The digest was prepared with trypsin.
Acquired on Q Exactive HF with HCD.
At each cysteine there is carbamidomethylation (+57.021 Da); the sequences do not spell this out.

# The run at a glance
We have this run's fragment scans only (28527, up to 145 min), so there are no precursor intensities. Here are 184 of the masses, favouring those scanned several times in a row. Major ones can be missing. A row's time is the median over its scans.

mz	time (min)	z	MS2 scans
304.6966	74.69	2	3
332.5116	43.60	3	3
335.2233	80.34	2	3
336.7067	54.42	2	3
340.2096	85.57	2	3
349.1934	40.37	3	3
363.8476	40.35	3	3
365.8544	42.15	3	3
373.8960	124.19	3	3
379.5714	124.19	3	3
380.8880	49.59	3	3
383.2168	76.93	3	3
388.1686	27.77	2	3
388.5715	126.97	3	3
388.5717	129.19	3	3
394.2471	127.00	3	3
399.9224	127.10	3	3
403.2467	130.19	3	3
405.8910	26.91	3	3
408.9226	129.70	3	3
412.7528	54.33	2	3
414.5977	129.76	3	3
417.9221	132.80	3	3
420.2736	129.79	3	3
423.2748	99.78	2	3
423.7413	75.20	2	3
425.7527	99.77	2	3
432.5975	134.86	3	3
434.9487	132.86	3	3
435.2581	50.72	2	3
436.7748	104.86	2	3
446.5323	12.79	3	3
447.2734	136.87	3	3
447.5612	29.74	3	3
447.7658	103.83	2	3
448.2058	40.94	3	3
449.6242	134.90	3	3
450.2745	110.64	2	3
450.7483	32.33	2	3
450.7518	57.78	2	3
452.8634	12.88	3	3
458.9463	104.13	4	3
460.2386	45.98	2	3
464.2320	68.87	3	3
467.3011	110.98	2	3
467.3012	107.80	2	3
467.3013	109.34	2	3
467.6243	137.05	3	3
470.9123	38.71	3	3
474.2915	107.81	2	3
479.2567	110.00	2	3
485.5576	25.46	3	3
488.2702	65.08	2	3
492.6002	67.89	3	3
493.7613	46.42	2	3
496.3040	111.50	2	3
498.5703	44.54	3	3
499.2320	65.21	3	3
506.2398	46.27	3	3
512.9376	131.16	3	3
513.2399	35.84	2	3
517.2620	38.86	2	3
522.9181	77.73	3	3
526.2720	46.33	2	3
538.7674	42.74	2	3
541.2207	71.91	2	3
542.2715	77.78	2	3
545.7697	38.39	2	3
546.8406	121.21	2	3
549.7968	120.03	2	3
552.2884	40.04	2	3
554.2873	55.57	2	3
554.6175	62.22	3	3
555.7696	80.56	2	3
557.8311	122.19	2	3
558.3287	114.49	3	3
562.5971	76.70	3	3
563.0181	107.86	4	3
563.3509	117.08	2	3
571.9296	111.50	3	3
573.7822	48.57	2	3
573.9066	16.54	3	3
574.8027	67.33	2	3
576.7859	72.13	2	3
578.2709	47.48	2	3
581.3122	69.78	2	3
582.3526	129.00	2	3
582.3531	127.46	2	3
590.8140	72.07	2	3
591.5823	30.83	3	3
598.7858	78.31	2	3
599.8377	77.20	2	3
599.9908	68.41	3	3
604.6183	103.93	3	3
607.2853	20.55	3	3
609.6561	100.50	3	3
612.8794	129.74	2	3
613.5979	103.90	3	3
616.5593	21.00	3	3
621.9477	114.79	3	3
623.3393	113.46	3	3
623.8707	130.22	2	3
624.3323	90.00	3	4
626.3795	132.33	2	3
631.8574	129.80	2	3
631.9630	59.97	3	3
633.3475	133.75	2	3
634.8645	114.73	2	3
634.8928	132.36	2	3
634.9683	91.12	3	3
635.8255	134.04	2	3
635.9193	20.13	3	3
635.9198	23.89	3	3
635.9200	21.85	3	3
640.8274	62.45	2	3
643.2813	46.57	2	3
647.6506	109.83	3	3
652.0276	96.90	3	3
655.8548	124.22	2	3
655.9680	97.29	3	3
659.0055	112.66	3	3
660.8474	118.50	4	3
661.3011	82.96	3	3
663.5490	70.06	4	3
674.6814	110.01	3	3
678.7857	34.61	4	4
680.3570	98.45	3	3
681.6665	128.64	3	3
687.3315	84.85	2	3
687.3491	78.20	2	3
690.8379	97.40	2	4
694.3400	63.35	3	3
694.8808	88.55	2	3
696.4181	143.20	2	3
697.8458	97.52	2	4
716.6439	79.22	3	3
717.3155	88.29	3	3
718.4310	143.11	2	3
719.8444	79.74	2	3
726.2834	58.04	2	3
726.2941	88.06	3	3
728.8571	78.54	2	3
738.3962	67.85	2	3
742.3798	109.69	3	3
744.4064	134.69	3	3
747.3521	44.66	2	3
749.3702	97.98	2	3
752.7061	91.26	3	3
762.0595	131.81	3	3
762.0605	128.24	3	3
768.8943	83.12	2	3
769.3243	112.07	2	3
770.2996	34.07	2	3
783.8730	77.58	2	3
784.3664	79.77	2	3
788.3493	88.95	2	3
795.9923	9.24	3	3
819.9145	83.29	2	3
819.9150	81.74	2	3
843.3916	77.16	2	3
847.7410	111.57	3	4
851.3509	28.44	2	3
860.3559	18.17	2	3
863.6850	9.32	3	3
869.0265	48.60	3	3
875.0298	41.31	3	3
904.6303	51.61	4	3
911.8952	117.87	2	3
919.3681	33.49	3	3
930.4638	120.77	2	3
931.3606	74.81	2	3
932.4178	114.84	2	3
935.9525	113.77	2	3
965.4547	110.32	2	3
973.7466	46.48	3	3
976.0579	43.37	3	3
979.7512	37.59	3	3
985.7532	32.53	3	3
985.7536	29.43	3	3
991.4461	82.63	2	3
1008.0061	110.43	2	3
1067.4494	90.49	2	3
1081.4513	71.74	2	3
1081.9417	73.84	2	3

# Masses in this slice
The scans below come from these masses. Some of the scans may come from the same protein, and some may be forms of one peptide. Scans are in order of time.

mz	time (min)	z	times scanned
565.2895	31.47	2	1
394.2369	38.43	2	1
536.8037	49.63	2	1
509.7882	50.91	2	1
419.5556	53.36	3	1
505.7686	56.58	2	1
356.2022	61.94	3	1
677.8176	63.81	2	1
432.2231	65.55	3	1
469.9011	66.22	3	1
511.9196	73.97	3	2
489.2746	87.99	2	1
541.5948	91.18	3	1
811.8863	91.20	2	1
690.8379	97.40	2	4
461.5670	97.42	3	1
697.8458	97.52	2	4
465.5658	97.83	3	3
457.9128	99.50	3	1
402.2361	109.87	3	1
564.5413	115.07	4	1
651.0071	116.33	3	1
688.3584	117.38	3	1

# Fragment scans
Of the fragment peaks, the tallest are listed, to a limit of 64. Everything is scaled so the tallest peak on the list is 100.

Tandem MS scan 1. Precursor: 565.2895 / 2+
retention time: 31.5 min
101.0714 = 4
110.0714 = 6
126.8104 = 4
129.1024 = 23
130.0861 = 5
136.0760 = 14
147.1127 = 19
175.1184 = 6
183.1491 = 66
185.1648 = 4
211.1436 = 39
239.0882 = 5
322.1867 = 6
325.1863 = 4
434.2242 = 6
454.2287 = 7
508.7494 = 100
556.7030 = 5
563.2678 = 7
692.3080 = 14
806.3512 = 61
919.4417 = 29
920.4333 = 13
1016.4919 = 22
What it could be: {"IPINEEGTEK": "99%"}
Interpreted peaks:
ion	m/z
y_1+	147.1127
y_4+	434.2242
y_5+	563.2678
y_6+	692.3080
y_7+	806.3512
y_8+	919.4417
y_9+	1016.4919
y_9++	508.7494
b_2+	211.1436
y_1-H2O+	129.1024
y_1-NH3+	130.0861
a_2+	183.1491
PIN internal	325.1863
PINE internal	454.2287

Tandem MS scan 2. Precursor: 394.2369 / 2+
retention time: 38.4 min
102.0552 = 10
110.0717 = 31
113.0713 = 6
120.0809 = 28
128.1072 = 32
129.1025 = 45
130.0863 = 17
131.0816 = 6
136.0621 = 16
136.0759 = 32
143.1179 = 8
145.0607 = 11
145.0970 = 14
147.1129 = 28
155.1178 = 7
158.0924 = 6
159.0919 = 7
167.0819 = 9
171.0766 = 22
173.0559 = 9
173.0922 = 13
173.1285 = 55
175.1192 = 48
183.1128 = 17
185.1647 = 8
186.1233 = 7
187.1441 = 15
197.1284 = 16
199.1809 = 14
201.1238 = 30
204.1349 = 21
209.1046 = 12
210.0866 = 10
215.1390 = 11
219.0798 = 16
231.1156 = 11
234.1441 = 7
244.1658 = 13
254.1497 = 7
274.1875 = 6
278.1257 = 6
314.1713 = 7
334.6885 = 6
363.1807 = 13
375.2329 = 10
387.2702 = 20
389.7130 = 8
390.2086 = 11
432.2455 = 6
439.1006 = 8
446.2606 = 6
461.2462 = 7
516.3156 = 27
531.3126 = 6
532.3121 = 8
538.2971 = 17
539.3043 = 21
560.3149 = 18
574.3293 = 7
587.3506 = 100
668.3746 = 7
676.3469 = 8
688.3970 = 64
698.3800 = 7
What it could be: {"VTAELVR": "99%"}
Interpreted peaks:
ion	m/z
y_1+	175.1192
y_2+	274.1875
y_3+	387.2702
y_4+	516.3156
y_5+	587.3506
y_6+	688.3970
b_2+	201.1238
y_1-NH3+	158.0924
b_2-H2O+	183.1128
b_3-H2O+	254.1497
a_2+	173.1285
a_3+	244.1658
AEL internal	314.1713
Imm-E	102.0552

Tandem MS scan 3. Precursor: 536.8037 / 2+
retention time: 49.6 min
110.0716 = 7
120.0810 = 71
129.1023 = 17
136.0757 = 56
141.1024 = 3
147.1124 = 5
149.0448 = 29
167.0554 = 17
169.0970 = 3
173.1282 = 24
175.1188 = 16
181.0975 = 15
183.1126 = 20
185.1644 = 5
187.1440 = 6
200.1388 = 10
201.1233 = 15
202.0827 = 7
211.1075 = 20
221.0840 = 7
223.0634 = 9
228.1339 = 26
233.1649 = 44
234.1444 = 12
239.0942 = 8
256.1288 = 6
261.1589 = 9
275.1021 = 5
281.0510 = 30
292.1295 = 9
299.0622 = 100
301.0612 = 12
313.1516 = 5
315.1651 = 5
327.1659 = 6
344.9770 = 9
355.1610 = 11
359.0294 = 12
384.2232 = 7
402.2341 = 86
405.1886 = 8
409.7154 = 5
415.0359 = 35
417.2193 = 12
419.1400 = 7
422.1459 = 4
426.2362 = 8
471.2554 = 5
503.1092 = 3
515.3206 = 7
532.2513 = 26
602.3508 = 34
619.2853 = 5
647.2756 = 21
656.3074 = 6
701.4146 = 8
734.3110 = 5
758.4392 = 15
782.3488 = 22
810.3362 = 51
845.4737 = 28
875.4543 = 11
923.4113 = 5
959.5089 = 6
What it could be: {"LNSGVSIPASK": "99%"}
Interpreted peaks:
ion	m/z
y_1+	147.1124
y_2+	234.1444
y_4+	402.2341
y_5+	515.3206
y_6+	602.3508
y_7+	701.4146
y_8+	758.4392
y_9+	845.4737
y_10+	959.5089
b_2+	228.1339
b_3+	315.1651
b_5+	471.2554
y_1-H2O+	129.1023
y_4-H2O+	384.2232
b_2-NH3+	211.1075
b_4-NH3+	355.1610
a_2+	200.1388
PAS internal	256.1288

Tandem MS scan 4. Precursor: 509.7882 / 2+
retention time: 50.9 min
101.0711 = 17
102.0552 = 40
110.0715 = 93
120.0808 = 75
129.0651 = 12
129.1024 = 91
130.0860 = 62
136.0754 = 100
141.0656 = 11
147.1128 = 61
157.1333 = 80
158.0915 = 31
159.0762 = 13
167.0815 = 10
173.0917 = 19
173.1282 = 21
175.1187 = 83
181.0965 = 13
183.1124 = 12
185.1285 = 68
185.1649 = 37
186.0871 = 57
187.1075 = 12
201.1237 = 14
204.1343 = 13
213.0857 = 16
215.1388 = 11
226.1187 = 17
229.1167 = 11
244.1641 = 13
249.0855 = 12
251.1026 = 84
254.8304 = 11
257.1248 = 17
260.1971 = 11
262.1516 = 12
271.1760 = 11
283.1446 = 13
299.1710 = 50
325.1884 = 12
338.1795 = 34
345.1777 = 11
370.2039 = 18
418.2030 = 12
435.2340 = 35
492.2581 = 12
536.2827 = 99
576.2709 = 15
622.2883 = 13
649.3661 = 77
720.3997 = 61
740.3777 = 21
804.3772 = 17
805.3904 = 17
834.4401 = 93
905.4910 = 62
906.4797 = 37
What it could be: {"IANAITPYR": "99%"}
Interpreted peaks:
ion	m/z
y_1+	175.1187
y_2+	338.1795
y_3+	435.2340
y_4+	536.2827
y_5+	649.3661
y_5++	325.1884
y_6+	720.3997
y_7+	834.4401
y_8+	905.4910
b_2+	185.1285
b_3+	299.1710
b_4+	370.2039
y_1-NH3+	158.0915
y_3-NH3+	418.2030
a_2+	157.1333
a_3+	271.1760
AN internal	186.0871
IT internal	215.1388
ANA internal	257.1248
Imm-Y	136.0754

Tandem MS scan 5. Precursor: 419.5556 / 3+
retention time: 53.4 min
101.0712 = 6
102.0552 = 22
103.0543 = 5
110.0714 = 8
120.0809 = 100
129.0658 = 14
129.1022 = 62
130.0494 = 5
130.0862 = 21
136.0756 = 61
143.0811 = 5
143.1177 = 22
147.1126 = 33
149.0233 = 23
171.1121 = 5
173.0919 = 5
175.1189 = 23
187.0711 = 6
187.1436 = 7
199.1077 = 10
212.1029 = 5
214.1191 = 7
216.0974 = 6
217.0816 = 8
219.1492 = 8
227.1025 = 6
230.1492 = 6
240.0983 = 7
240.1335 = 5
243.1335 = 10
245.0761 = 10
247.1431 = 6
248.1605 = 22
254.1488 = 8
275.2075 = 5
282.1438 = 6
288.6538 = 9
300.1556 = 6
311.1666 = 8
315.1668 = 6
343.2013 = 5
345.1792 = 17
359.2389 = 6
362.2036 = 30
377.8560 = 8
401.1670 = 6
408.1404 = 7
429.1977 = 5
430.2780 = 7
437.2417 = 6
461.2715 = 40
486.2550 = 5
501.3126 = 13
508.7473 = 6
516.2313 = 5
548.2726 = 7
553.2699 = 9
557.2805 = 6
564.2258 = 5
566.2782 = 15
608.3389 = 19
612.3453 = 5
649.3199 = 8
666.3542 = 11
What it could be: {"LKDEYFVNTK": "99%"}
Interpreted peaks:
ion	m/z
y_1+	147.1126
y_2+	248.1605
y_3+	362.2036
y_4+	461.2715
y_5+	608.3389
b_4+	486.2550
b_5+	649.3199
y_1-H2O+	129.1022
y_1-NH3+	130.0862
y_2-H2O+	230.1492
y_3-NH3+	345.1792
y_3-NH3++	173.0919
VN internal	214.1191
NT internal	216.0974
DE-CO internal	217.0816
FV-CO internal	219.1492
DE internal	245.0761
FV internal	247.1431
VNT internal	315.1668
DEY internal	408.1404
Imm-E	102.0552
Imm-F	120.0809
Imm-Y	136.0756

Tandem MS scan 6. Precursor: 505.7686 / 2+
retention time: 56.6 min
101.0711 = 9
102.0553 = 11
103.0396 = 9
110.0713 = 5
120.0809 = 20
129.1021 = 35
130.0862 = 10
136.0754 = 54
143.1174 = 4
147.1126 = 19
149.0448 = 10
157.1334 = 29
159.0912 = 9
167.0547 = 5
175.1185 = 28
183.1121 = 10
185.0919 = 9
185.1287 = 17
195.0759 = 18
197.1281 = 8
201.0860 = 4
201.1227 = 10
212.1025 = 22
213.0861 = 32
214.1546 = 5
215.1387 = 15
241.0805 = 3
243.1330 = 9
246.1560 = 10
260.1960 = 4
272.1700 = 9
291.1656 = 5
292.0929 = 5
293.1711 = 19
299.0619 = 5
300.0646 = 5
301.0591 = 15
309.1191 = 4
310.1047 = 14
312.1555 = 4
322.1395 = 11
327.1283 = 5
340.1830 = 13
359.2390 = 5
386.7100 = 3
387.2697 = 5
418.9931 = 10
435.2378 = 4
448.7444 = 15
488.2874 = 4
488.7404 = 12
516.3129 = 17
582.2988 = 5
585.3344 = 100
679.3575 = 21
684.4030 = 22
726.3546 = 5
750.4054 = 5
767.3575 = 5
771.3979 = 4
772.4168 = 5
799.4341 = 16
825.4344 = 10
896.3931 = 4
What it could be: {"NPDVPELAR": "99%"}
Interpreted peaks:
ion	m/z
y_1+	175.1185
y_2+	246.1560
y_3+	359.2390
y_5+	585.3344
y_5++	293.1711
y_6+	684.4030
y_7+	799.4341
y_8++	448.7444
b_2+	212.1025
b_3+	327.1283
b_2-NH3+	195.0759
b_3-H2O+	309.1191
b_3-NH3+	310.1047
PDV internal	312.1555
Imm-E	102.0553

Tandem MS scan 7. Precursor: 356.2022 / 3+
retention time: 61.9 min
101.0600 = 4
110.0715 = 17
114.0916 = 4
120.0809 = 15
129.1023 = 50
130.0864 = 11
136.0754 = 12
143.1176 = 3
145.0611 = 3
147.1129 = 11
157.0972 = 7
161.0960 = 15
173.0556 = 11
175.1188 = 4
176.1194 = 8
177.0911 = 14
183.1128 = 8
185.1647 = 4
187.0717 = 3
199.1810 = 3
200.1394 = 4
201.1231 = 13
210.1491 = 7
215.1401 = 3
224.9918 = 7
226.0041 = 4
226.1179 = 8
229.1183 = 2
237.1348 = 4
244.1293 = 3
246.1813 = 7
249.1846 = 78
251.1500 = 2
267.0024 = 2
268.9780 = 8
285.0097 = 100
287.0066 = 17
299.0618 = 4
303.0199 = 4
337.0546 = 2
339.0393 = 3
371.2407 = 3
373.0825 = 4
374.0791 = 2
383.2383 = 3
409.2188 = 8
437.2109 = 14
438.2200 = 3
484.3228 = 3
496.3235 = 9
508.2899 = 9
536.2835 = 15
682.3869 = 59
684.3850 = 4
What it could be: {"IDGVGELHVK": "99%"}
Interpreted peaks:
ion	m/z
y_1+	147.1129
y_2+	246.1813
y_3+	383.2383
y_4+	496.3235
y_6+	682.3869
b_2+	229.1183
y_1-H2O+	129.1023
y_1-NH3+	130.0864
a_2+	201.1231
GELH internal	437.2109
Imm-H	110.0715

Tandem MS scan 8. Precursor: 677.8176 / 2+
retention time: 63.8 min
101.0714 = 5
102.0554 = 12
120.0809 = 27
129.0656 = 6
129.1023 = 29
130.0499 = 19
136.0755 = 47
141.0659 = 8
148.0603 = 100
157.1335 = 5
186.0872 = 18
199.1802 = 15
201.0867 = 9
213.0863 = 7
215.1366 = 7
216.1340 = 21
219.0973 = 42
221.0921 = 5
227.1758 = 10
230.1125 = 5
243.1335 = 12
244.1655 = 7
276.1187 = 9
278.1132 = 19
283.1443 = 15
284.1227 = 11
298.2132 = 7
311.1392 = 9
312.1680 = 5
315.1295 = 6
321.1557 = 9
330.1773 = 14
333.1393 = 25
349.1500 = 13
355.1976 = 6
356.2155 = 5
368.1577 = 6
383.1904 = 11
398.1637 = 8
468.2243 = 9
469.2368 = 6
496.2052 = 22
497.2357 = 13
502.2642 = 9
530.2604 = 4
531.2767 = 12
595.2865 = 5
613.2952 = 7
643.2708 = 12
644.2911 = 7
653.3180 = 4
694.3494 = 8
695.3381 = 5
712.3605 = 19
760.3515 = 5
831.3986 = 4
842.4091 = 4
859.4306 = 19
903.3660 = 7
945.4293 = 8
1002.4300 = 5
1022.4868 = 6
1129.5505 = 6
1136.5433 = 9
What it could be: {"SKNPDAVFYGGAE": "99%"}
Interpreted peaks:
ion	m/z
y_1+	148.0603
y_2+	219.0973
y_3+	276.1187
y_4+	333.1393
y_5+	496.2052
y_6+	643.2708
b_2+	216.1340
b_3+	330.1773
b_6+	613.2952
b_7+	712.3605
b_8+	859.4306
b_9+	1022.4868
b_11+	1136.5433
y_1-H2O+	130.0499
y_2-H2O+	201.0867
y_4-H2O+	315.1295
b_3-H2O+	312.1680
b_6-H2O+	595.2865
b_7-H2O+	694.3494
b_7-NH3+	695.3381
b_8-NH3+	842.4091
GA-CO internal	101.0714
GA internal	129.0656
GGA internal	186.0872
PD internal	213.0863
YG internal	221.0921
YGG internal	278.1132
FY-CO internal	283.1443
PDA internal	284.1227
FY internal	311.1392
YGGA internal	349.1500
FYG internal	368.1577
PDAV internal	383.1904
NPDA internal	398.1637
PDAVF internal	530.2604
Imm-E	102.0554
Imm-F	120.0809
Imm-Y	136.0755

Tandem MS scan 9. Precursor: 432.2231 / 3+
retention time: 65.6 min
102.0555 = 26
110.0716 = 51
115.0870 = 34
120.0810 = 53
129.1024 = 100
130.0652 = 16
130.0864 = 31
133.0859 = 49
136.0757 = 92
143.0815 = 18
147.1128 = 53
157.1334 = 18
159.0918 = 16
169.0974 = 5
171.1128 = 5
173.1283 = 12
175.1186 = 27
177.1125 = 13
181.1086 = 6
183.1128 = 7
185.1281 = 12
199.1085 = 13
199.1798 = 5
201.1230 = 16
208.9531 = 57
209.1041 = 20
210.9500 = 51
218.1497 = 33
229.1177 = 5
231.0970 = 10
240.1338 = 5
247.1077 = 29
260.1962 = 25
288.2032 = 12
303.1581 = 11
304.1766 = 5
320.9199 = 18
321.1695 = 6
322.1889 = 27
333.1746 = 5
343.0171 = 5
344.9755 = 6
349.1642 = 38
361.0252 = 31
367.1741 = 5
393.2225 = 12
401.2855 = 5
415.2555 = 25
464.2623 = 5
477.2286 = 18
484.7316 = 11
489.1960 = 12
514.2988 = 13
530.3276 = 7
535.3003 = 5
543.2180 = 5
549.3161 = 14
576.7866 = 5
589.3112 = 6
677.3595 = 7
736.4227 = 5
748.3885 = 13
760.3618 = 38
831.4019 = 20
What it could be: {"AAAIHAPWSGDAK": "99%"}
Interpreted peaks:
ion	m/z
y_1+	147.1128
y_2+	218.1497
y_3+	333.1746
y_5+	477.2286
y_7+	760.3618
y_8+	831.4019
y_9++	484.7316
y_11++	576.7866
b_2+	143.0815
b_5+	464.2623
b_6+	535.3003
y_1-H2O+	129.1024
y_1-NH3+	130.0864
y_2-NH3+	201.1230
a_2+	115.0870
AIH internal	322.1889
AAIH internal	393.2225
PWSGD internal	543.2180
Imm-H	110.0716
Imm-W	159.0918

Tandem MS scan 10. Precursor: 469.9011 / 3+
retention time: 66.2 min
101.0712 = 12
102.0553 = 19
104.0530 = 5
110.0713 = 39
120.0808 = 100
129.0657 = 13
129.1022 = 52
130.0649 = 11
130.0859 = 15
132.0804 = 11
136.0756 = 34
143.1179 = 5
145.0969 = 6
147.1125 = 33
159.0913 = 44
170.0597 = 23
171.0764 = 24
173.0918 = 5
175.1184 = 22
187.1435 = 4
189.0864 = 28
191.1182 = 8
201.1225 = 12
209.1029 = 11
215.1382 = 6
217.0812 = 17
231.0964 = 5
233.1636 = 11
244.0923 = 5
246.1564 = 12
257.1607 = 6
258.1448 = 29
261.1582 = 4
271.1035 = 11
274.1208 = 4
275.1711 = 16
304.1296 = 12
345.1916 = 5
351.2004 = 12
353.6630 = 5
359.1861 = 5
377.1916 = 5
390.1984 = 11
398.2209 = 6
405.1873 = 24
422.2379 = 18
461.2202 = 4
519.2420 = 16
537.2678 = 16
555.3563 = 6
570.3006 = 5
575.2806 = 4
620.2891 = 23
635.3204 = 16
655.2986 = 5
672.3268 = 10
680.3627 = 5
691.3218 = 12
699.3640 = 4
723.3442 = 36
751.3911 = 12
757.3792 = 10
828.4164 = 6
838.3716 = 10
What it could be: {"LFHATFATEDQK": "99%"}
Interpreted peaks:
ion	m/z
y_1+	147.1125
y_2+	275.1711
y_3+	390.1984
y_4+	519.2420
y_5+	620.2891
y_6+	691.3218
b_2+	261.1582
b_3+	398.2209
b_5+	570.3006
b_6++	359.1861
y_1-H2O+	129.1022
y_1-NH3+	130.0859
y_2-H2O+	257.1607
y_2-NH3+	258.1448
y_8-H2O++	461.2202
b_6-H2O+	699.3640
a_2+	233.1636
Imm-Q	101.0712
Imm-E	102.0553
Imm-H	110.0713
Imm-F	120.0808

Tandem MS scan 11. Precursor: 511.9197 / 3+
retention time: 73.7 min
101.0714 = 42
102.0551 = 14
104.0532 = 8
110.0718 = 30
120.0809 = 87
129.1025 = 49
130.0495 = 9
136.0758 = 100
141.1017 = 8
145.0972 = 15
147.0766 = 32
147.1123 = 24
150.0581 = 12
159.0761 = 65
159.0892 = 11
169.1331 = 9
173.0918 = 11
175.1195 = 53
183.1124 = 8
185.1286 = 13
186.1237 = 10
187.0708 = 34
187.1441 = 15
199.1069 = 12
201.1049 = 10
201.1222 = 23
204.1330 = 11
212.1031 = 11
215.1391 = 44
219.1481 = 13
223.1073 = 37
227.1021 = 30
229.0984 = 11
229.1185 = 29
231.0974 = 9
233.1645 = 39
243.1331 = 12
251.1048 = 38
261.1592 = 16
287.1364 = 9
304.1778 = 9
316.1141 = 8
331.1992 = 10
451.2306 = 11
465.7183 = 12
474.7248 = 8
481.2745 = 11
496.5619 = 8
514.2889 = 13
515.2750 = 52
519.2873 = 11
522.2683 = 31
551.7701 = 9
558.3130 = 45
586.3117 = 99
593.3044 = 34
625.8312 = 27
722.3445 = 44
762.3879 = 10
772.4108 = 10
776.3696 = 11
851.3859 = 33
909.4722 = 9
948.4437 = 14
What it could be: {"RFPNAPEEAAFER": "99%"}
Interpreted peaks:
ion	m/z
y_1+	175.1195
y_3+	451.2306
y_4+	522.2683
y_5+	593.3044
y_6+	722.3445
y_7+	851.3859
y_8+	948.4437
y_8++	474.7248
b_2+	304.1778
b_3++	201.1222
b_4+	515.2750
b_5+	586.3117
y_2-NH3+	287.1364
y_8-H2O++	465.7183
a_5+	558.3130
Imm-E	102.0551
Imm-F	120.0809

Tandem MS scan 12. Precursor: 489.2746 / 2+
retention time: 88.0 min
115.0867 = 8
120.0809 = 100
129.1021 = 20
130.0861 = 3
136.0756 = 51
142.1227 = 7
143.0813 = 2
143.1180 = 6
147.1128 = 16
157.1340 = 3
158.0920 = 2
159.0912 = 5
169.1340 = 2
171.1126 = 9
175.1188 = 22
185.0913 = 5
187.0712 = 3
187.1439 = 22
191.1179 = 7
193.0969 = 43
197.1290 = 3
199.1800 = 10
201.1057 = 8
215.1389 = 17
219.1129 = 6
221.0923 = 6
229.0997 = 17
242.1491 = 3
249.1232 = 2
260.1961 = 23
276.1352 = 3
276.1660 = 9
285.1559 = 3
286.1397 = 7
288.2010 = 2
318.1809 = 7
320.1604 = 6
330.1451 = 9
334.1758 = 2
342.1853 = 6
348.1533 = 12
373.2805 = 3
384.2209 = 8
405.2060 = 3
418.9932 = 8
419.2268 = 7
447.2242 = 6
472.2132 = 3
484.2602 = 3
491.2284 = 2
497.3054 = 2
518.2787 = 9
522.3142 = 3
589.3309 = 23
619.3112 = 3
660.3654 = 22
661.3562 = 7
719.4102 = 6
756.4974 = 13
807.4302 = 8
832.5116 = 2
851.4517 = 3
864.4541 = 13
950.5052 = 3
What it could be: {"LGFAALETR": "99%"}
Interpreted peaks:
ion	m/z
y_1+	175.1188
y_2+	276.1660
y_3+	405.2060
y_5+	589.3309
y_6+	660.3654
y_7+	807.4302
y_8+	864.4541
b_2+	171.1126
b_3+	318.1809
y_1-NH3+	158.0920
a_2+	143.1180
GFA internal	276.1352
Imm-F	120.0809

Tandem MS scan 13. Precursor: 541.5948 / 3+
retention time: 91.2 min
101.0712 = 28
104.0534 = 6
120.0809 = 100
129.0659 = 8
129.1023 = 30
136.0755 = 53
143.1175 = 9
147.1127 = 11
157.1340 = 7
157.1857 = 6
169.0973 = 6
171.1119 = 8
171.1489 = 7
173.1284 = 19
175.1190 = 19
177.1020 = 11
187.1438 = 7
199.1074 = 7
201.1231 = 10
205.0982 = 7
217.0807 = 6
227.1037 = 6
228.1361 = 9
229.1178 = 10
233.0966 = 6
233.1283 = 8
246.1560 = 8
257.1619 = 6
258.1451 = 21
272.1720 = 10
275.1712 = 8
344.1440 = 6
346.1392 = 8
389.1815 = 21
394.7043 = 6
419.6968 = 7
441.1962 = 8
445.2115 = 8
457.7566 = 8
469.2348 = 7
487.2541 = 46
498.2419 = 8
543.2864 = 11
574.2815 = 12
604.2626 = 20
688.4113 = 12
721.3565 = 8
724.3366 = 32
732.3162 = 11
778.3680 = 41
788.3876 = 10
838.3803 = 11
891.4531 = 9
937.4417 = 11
What it could be: {"IDDPYQIGFSPDQK": "99%"}
Interpreted peaks:
ion	m/z
y_1+	147.1127
y_2+	275.1712
y_4+	487.2541
y_5+	574.2815
y_6+	721.3565
y_7+	778.3680
y_8+	891.4531
b_2+	229.1178
b_3+	344.1440
b_4+	441.1962
b_5+	604.2626
b_6+	732.3162
y_1-H2O+	129.1023
y_2-H2O+	257.1619
y_2-NH3+	258.1451
y_4-H2O+	469.2348
a_2+	201.1231
IG-CO internal	143.1175
IG internal	171.1119
GF-CO internal	177.1020
GF internal	205.0982
PYQ internal	389.1815
Imm-Q	101.0712
Imm-F	120.0809
Imm-Y	136.0755

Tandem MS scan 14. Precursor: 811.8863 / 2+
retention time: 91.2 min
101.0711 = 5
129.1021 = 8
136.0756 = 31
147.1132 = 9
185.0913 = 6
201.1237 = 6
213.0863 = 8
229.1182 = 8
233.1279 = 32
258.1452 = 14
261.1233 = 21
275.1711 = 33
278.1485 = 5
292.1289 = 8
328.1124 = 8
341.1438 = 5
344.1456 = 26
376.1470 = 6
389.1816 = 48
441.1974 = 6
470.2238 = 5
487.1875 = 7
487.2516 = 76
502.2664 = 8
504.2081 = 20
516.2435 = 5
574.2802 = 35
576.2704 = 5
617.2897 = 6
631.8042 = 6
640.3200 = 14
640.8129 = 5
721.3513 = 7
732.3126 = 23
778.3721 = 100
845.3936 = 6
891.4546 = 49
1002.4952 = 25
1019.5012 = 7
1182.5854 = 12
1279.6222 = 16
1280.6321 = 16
Same neutral mass as scan 13, at another charge and at about the same time. Shared peaks include that scan's b_6+, y_1+, y_2+, y_4+, y_5+, y_6+, y_7+ and y_8+.
What it could be: {"IDDPYQIGFSPDQK": "99%"}
Interpreted peaks:
ion	m/z
y_1+	147.1132
y_2+	275.1711
y_4+	487.2516
y_5+	574.2802
y_6+	721.3513
y_7+	778.3721
y_8+	891.4546
y_9+	1019.5012
y_10+	1182.5854
y_11+	1279.6222
y_11++	640.3200
b_2+	229.1182
b_3+	344.1456
b_4+	441.1974
b_6+	732.3126
b_7+	845.3936
y_1-H2O+	129.1021
y_2-NH3+	258.1452
y_4-NH3+	470.2238
y_9-NH3+	1002.4952
y_11-NH3++	631.8042
a_2+	201.1237
SP internal	185.0913
DP internal	213.0863
PY-CO internal	233.1279
PY internal	261.1233
YQ internal	292.1289
DDP internal	328.1124
PDQ internal	341.1438
DPY internal	376.1470
PYQ internal	389.1816
PYQI internal	502.2664
DPYQ internal	504.2081
Imm-Q	101.0711
Imm-Y	136.0756
y_11+ isotope	1280.6321

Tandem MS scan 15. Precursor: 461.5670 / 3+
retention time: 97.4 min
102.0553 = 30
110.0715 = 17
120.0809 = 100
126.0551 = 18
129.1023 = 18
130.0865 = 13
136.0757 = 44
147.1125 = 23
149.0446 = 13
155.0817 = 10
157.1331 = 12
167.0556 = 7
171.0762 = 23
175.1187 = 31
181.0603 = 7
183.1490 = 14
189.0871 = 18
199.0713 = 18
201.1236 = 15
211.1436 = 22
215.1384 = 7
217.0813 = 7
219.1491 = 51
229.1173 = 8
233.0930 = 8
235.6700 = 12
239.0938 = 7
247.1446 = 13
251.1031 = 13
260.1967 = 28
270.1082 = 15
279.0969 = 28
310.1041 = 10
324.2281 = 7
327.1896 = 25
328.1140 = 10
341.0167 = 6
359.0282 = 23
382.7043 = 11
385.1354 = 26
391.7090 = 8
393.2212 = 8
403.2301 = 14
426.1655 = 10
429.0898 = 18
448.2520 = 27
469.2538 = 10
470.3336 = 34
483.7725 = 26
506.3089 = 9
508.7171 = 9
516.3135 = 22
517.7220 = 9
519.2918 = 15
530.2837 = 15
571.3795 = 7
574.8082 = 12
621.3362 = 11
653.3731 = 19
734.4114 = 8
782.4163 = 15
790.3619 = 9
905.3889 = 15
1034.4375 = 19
What it could be: {"YDFPGDDTPIIK picked at isotope +2": "90%"}
Interpreted peaks:
ion	m/z
y_1+	147.1125
y_2+	260.1967
y_4+	470.3336
y_4++	235.6700
y_5+	571.3795
b_2+	279.0969
b_3+	426.1655
y_1-H2O+	129.1023
y_1-NH3+	130.0865
y_9-H2O++	469.2538
a_2+	251.1031
PGD internal	270.1082
PII internal	324.2281
PGDD internal	385.1354
Imm-F	120.0809
Imm-Y	136.0757

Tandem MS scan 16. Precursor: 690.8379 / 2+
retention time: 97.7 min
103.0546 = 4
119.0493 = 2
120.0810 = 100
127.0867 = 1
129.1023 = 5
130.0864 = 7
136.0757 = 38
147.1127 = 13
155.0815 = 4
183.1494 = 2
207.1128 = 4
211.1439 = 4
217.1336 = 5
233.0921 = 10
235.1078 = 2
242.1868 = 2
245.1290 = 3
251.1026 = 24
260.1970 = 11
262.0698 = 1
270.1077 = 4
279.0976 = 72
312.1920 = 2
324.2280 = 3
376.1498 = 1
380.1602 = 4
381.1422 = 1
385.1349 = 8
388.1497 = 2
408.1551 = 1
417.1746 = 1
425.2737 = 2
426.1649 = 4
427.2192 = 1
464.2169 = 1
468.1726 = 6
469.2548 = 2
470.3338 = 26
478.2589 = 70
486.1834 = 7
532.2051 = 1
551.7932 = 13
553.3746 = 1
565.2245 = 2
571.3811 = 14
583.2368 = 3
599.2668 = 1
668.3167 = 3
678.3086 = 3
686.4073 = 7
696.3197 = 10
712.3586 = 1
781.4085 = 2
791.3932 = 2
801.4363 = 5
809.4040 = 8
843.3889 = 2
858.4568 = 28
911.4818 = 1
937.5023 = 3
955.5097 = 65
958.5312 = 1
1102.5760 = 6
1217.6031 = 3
What it could be: {"YDFPGDDTPIIK": "99%"}
Interpreted peaks:
ion	m/z
y_1+	147.1127
y_2+	260.1970
y_4+	470.3338
y_5+	571.3811
y_6+	686.4073
y_7+	801.4363
y_8+	858.4568
y_9+	955.5097
y_9++	478.2589
y_10+	1102.5760
y_10++	551.7932
y_11+	1217.6031
b_2+	279.0976
b_3+	426.1649
y_1-H2O+	129.1023
y_1-NH3+	130.0864
y_2-H2O+	242.1868
y_5-H2O+	553.3746
y_9-H2O+	937.5023
y_9-H2O++	469.2548
b_3-H2O+	408.1551
a_2+	251.1026
PG-CO internal	127.0867
PG internal	155.0815
PI-CO internal	183.1494
PI internal	211.1439
FP-CO internal	217.1336
FP internal	245.1290
PGD internal	270.1077
TPI internal	312.1920
PII internal	324.2280
PGDD internal	385.1349
DFPG internal	417.1746
TPII internal	425.2737
DTPI internal	427.2192
PGDDT internal	486.1834
PGDDTP internal	583.2368
Imm-F	120.0810
Imm-Y	136.0757

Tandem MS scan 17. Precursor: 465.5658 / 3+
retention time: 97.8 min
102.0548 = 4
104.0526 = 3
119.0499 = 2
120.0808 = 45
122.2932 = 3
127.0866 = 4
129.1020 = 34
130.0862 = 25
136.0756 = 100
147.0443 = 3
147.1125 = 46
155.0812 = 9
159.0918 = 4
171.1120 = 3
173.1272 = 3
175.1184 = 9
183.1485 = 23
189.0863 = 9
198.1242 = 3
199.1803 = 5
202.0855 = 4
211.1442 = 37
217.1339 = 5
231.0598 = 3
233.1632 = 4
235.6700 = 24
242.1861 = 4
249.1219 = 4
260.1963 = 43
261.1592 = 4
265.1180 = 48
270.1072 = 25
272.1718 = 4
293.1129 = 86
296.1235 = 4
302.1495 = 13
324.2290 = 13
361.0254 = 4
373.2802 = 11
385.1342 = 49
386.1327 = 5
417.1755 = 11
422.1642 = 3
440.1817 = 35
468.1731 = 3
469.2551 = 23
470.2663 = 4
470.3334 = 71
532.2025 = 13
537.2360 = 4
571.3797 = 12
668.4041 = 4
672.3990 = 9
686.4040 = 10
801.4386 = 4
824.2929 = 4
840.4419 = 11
What it could be: unidentified

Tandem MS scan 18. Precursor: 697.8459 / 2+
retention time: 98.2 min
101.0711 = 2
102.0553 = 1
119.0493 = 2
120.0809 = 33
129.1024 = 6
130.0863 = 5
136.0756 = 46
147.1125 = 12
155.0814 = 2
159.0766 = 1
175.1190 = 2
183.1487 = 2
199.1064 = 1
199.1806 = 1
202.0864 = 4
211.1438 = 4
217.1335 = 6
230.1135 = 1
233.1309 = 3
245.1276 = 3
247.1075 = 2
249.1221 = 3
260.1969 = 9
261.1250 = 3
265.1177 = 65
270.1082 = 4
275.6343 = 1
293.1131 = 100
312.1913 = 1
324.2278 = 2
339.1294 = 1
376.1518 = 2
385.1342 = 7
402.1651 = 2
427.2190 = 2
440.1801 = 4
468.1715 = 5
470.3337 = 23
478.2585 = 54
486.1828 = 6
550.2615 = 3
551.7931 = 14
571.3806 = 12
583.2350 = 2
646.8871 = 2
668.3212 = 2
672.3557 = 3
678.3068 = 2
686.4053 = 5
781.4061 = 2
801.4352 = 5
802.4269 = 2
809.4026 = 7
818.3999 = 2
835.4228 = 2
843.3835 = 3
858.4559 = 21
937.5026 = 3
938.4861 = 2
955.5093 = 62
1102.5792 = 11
What it could be: unknown

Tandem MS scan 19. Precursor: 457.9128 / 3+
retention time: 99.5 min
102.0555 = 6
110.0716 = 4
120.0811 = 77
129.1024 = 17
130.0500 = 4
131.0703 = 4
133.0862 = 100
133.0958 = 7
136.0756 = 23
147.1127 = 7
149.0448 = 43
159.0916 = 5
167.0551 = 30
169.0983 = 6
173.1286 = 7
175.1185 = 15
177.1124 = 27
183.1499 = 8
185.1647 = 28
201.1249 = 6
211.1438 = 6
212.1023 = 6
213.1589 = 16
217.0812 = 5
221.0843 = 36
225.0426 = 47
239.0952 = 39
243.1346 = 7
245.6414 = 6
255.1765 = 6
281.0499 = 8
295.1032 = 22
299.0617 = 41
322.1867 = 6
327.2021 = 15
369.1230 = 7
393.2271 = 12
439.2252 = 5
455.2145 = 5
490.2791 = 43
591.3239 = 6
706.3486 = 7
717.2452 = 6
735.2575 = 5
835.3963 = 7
What it could be: {"VINPIEDTPAFR": "99%"}
Interpreted peaks:
ion	m/z
y_1+	175.1185
y_2+	322.1867
y_3+	393.2271
y_4+	490.2791
y_4++	245.6414
y_5+	591.3239
y_6+	706.3486
y_7+	835.3963
b_2+	213.1589
b_3+	327.2021
a_2+	185.1647
PIED internal	455.2145
Imm-E	102.0555
Imm-F	120.0811

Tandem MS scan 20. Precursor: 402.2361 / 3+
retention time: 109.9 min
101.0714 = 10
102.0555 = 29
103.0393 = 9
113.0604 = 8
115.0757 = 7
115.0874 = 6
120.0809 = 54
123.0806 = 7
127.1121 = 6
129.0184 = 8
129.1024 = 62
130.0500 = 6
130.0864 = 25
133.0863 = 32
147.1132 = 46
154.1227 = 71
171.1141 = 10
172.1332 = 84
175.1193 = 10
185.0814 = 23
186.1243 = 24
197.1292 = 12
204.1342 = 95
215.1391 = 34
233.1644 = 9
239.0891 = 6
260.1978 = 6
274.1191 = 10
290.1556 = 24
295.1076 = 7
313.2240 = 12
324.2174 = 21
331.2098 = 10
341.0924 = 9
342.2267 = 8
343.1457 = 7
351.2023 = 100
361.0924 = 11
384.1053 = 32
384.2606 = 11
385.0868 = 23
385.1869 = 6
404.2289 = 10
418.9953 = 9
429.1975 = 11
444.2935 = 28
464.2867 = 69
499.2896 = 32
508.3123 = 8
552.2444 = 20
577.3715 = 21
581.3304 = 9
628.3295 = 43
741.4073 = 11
What it could be: {"KALADELLFGK": "99%"}
Interpreted peaks:
ion	m/z
y_1+	147.1132
y_2+	204.1342
y_3+	351.2023
y_4+	464.2867
y_5+	577.3715
b_3+	313.2240
b_4+	384.2606
b_5+	499.2896
b_6+	628.3295
b_7+	741.4073
y_1-H2O+	129.1024
y_1-NH3+	130.0864
y_2-H2O+	186.1243
LADE internal	429.1975
Imm-E	102.0555
Imm-F	120.0809

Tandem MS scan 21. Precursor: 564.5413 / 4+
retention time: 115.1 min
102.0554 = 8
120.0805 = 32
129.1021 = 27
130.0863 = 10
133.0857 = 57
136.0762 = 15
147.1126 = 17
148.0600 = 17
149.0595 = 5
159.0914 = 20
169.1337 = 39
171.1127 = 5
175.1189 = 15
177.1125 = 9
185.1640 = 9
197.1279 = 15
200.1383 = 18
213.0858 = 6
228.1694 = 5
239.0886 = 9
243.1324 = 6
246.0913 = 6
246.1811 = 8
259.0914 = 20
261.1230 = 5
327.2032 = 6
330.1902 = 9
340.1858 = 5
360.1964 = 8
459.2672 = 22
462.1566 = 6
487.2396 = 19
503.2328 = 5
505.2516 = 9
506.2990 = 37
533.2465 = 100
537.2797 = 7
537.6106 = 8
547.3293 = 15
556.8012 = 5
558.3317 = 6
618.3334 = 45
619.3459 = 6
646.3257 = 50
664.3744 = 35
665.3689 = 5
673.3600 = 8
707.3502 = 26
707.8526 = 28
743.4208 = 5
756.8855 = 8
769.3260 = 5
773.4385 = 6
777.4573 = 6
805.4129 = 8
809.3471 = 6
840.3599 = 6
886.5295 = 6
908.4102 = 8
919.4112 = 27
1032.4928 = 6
What it could be: {"DRFNIPVADDQLEHVPYVK": "90%"}
Interpreted peaks:
ion	m/z
y_1+	147.1126
y_2+	246.1811
y_4+	506.2990
y_9++	556.8012
y_12++	707.3502
y_13++	756.8855
y_14++	805.4129
y_14+++	537.2797
b_4+	533.2465
b_5+	646.3257
y_1-H2O+	129.1021
y_1-NH3+	130.0863
y_2-H2O+	228.1694
a_4+	505.2516
a_5+	618.3334
Imm-E	102.0554
Imm-F	120.0805
Imm-Y	136.0762
y_14+++ isotope	537.6106
y_12++ isotope	707.8526

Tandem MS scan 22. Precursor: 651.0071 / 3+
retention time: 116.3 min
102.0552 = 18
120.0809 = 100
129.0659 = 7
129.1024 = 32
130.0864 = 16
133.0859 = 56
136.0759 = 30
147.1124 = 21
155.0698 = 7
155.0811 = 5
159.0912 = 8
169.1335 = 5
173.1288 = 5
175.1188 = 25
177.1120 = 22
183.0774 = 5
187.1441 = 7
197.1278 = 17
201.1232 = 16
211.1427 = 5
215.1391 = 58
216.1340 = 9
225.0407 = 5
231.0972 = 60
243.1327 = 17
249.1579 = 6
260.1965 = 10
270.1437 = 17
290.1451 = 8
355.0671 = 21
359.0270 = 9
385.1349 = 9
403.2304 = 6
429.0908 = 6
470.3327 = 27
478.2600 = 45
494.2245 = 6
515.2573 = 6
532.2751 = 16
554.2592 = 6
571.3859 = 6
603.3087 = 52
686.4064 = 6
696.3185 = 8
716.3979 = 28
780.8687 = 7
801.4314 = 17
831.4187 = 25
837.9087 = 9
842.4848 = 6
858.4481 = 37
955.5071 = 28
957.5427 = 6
Compared with scan 16, this peptide measures about 570.34 Da heavier. Shared peaks include that scan's y_2+, y_4+, y_5+, y_6+, y_7+, y_8+, y_9+ and y_9++.
What it could be: {"ELLSKYDFPGDDTPIIK": "99%"}
Interpreted peaks:
ion	m/z
y_1+	147.1124
y_2+	260.1965
y_3++	187.1441
y_4+	470.3327
y_5+	571.3859
y_6+	686.4064
y_7+	801.4314
y_8+	858.4481
y_9+	955.5071
y_9++	478.2600
b_2+	243.1327
y_1-H2O+	129.1024
y_1-NH3+	130.0864
b_6-H2O+	716.3979
b_7-H2O+	831.4187
b_14-H2O++	780.8687
b_15-NH3++	837.9087
a_1+	102.0552
a_2+	215.1391
PG internal	155.0811
LS-CO internal	173.1288
LS internal	201.1232
PI internal	211.1427
SK internal	216.1340
PGDD internal	385.1349
SKYD internal	494.2245
KYDF internal	554.2592
Imm-F	120.0809
Imm-Y	136.0759

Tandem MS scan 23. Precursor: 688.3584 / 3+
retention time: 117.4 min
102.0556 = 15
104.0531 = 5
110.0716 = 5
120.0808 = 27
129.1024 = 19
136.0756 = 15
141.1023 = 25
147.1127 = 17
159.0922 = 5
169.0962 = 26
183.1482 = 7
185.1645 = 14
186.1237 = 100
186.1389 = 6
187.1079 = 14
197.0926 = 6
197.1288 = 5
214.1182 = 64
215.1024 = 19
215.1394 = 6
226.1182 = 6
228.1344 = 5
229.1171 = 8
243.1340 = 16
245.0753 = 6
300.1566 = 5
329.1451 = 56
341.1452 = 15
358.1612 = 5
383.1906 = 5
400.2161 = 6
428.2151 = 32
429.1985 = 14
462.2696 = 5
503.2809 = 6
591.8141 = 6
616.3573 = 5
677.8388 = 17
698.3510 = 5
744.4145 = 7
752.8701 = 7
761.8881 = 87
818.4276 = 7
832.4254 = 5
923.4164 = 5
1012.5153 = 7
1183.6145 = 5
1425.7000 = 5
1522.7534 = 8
What it could be: {"NVDVIPAGN[Deamidated]GIMHQINLEK": "95%"}
Interpreted peaks:
ion	m/z
y_1+	147.1127
y_4+	503.2809
y_5+	616.3573
y_6+	744.4145
y_8+	1012.5153
y_10++	591.8141
y_12++	677.8388
y_13+	1425.7000
y_14+	1522.7534
y_14++	761.8881
y_15++	818.4276
b_2+	214.1182
b_3+	329.1451
b_4+	428.2151
y_1-H2O+	129.1024
y_14-H2O++	752.8701
b_2-NH3+	197.0926
a_2+	186.1237
a_4+	400.2161
PA-CO internal	141.1023
PA internal	169.0962
VD-CO internal	187.1079
VD internal	215.1024
LE-CO internal	215.1394
PAG internal	226.1182
IN internal	228.1344
LE internal	243.1340
PAGN[Deamidated] internal	341.1452
Imm-E	102.0556
Imm-M	104.0531
Imm-H	110.0716

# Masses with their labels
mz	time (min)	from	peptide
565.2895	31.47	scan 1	IPINEEGTEK
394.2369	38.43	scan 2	VTAELVR
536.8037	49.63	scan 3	LNSGVSIPASK
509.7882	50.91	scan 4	IANAITPYR
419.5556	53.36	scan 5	LKDEYFVNTK
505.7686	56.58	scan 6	NPDVPELAR
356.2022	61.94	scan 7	IDGVGELHVK
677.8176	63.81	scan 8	SKNPDAVFYGGAE
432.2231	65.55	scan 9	AAAIHAPWSGDAK
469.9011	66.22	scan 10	LFHATFATEDQK
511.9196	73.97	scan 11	RFPNAPEEAAFER
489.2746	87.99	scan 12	LGFAALETR
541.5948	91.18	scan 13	IDDPYQIGFSPDQK
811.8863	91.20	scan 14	IDDPYQIGFSPDQK
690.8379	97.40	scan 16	YDFPGDDTPIIK
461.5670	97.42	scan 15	YDFPGDDTPIIK picked at isotope +2
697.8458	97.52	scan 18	unknown
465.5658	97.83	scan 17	unknown
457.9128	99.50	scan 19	VINPIEDTPAFR
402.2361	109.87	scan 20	KALADELLFGK
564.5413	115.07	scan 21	DRFNIPVADDQLEHVPYVK
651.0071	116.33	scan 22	ELLSKYDFPGDDTPIIK
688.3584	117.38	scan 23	NVDVIPAGN[Deamidated]GIMHQINLEK